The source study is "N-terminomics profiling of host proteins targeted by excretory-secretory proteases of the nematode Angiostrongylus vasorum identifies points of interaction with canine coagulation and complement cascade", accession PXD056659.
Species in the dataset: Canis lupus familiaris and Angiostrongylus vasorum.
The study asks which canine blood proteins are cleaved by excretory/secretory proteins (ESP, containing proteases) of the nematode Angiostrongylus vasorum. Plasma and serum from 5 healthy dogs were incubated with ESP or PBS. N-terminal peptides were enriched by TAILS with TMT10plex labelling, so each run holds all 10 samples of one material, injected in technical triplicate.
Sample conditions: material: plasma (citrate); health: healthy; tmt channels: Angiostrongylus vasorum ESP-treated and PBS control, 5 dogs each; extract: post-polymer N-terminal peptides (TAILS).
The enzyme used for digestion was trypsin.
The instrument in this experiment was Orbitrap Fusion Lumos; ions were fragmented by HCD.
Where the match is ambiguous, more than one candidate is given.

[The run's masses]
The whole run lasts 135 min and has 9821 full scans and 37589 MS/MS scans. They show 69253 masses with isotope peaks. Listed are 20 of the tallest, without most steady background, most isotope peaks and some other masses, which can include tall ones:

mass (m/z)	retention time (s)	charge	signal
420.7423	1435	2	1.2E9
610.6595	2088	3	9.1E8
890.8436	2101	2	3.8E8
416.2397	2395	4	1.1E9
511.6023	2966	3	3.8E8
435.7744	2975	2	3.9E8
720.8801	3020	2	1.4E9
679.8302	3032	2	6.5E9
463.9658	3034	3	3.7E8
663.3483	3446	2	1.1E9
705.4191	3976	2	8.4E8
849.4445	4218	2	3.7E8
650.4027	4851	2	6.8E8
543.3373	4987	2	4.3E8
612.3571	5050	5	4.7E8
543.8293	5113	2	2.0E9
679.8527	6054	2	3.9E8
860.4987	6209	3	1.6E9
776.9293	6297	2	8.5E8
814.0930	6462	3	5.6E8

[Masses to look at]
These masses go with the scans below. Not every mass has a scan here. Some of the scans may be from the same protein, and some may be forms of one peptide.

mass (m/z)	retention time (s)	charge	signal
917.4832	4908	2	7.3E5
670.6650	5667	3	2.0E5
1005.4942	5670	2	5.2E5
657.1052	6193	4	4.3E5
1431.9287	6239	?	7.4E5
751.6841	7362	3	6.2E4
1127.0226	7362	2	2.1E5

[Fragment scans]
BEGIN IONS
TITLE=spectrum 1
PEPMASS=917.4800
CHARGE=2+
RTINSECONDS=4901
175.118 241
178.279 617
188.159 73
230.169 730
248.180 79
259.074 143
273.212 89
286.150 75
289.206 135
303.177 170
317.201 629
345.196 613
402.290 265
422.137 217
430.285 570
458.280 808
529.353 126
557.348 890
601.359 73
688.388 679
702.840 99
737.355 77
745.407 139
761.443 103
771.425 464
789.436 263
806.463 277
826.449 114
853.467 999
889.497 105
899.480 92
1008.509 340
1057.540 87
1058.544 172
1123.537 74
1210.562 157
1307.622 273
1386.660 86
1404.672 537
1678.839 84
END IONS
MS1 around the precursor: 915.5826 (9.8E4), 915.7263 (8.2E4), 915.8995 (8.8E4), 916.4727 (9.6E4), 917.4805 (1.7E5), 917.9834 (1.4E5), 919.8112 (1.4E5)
Call: [+229.1629]-SLPPSDSALSAFEQR
Confidence: 99%
Other candidates: n/a
From: Complement C8 gamma chain (C8G, A0A8P0NLR9, Canis lupus)
Ions assigned:
175.12	y1+
230.17	tag ion
286.15	y2-NH3+
289.21	a1+
303.18	y2+
317.20	b1+
402.29	a2+
430.29	b2+
702.84	y13++
737.36	y6+
826.45	b6+
1008.51	y9+
1123.54	y10+
1210.56	y11+
1307.62	y12+
1386.66	y13-H2O+
1404.67	y13+

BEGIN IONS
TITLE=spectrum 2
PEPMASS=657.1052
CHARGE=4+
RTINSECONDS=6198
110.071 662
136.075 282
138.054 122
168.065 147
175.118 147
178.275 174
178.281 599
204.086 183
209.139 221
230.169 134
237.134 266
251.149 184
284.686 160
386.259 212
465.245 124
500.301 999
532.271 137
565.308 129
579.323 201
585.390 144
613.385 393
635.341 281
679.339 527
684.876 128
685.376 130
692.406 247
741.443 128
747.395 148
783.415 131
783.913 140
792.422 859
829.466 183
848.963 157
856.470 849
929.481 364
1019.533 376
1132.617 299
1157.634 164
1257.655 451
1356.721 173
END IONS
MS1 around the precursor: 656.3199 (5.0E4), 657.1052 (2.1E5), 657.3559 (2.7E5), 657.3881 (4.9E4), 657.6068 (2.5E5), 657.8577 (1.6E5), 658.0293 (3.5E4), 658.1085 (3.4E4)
Call: [+229.1629]-GVNLQDYLHVTNIHLFK[+100.0160]ER
Confidence: 90%
Other candidates: n/a
From: Coagulation factor XIII A chain (A0A8C0NAU3, Canis lupus)
Ions assigned:
110.07	imm H
136.08	imm Y
175.12	y1+
209.14	internal HV-CO
230.17	tag ion
237.13	internal HV
251.15	internal LH
386.26	b2+
465.25	y6++
500.30	b3+
532.27	y3+
585.39	a4+
613.39	b4+
635.34	b9++
679.34	y4+
684.88	b10++
685.38	b10++ 13C
741.44	b5+
747.40	y11++
783.42	b12-H2O++
783.91	b12-NH3++
792.42	y5+
848.96	b13++
856.47	b6+
929.48	y6+
1019.53	b7+
1132.62	b8+
1257.66	y9+
1356.72	y10+

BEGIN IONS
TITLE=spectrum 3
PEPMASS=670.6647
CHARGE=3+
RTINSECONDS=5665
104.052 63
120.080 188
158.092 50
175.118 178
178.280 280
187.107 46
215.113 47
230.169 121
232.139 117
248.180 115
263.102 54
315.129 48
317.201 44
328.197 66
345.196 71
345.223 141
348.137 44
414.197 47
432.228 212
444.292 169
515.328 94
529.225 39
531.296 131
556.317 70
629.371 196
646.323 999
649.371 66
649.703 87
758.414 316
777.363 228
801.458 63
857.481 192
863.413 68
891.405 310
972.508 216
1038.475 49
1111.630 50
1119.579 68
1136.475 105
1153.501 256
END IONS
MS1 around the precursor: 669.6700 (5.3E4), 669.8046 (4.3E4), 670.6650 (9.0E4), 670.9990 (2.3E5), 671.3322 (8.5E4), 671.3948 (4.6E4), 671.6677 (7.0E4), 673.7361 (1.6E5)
Call: [+229.1629]-SDVDMNFDVENAVLGR
Confidence: 99%
Other candidates: n/a
From: Coagulation factor XIII A chain (A0A8C0NAU3, Canis lupus)
Ions assigned:
104.05	imm M
120.08	imm F
158.09	y1-NH3+
175.12	y1+
215.11	y2-NH3+
230.17	tag ion
232.14	y2+
263.10	internal FD
315.13	internal ENA
317.20	b1+
328.20	y3-NH3+
345.22	y3+
414.20	internal VENA
432.23	b2+
444.29	y4+
515.33	y5+
531.30	b3+
629.37	y6+
646.32	b4+
758.41	y7+
777.36	b5+
857.48	y8+
863.41	a6+
891.41	b6+
972.51	y9+
1038.48	b7+
1119.58	y10+
1136.48	b8-NH3+
1153.50	b8+

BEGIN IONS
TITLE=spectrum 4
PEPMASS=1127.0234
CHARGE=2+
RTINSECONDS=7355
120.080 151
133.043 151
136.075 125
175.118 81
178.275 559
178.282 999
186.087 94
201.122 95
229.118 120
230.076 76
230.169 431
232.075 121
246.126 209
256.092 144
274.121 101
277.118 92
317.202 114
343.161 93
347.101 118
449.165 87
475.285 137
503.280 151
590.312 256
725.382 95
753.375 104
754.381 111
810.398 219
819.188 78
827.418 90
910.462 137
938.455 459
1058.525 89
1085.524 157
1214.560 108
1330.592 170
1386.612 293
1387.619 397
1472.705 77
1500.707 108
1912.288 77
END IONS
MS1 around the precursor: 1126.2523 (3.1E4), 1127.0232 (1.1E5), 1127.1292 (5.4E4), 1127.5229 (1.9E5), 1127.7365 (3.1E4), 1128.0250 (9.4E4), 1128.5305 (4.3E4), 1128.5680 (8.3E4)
Call: [+229.1629]-SWSYGQFEDGILDAC[+57.0215]LY
Confidence: 99%
Other candidates: n/a
From: Coagulation factor XIII A chain (A0A8C0NAU3, Canis lupus)
Ions assigned:
120.08	imm F
133.04	imm C(cam)
136.08	imm Y
230.17	tag ion
317.20	b1+
347.10	internal DAC[+57.0215]
449.17	internal FEDG
475.29	a2+
503.28	b2+
590.31	b3+
725.38	a4+
753.38	b4+
810.40	b5+
910.46	a6+
938.46	b6+
1085.52	b7+
1214.56	b8+
1386.61	b10+
1387.62	b10+ 13C

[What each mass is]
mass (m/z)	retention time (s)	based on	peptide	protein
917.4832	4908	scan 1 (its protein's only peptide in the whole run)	[+229.1629]-SLPPSDSALSAFEQR	C8G (rests on one peptide)
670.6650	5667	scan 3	[+229.1629]-SDVDMNFDVENAVLGR	Coagulation factor XIII A chain (A0A8C0NAU3)
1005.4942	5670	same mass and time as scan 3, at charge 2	[+229.1629]-SDVDMNFDVENAVLGR	Coagulation factor XIII A chain (A0A8C0NAU3)
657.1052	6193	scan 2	[+229.1629]-GVNLQDYLHVTNIHLFK[+100.0160]ER	Coagulation factor XIII A chain (A0A8C0NAU3)
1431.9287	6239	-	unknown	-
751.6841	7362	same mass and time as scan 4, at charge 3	[+229.1629]-SWSYGQFEDGILDAC[+57.0215]LY	Coagulation factor XIII A chain (A0A8C0NAU3)
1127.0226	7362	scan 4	[+229.1629]-SWSYGQFEDGILDAC[+57.0215]LY	Coagulation factor XIII A chain (A0A8C0NAU3)

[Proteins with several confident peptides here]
- Scans 2, 3 and 4: 3 peptides of Coagulation factor XIII A chain (A0A8C0NAU3, Canis lupus). These scans cover residues 75-93, 261-277 and 553-568 of its 768 residues.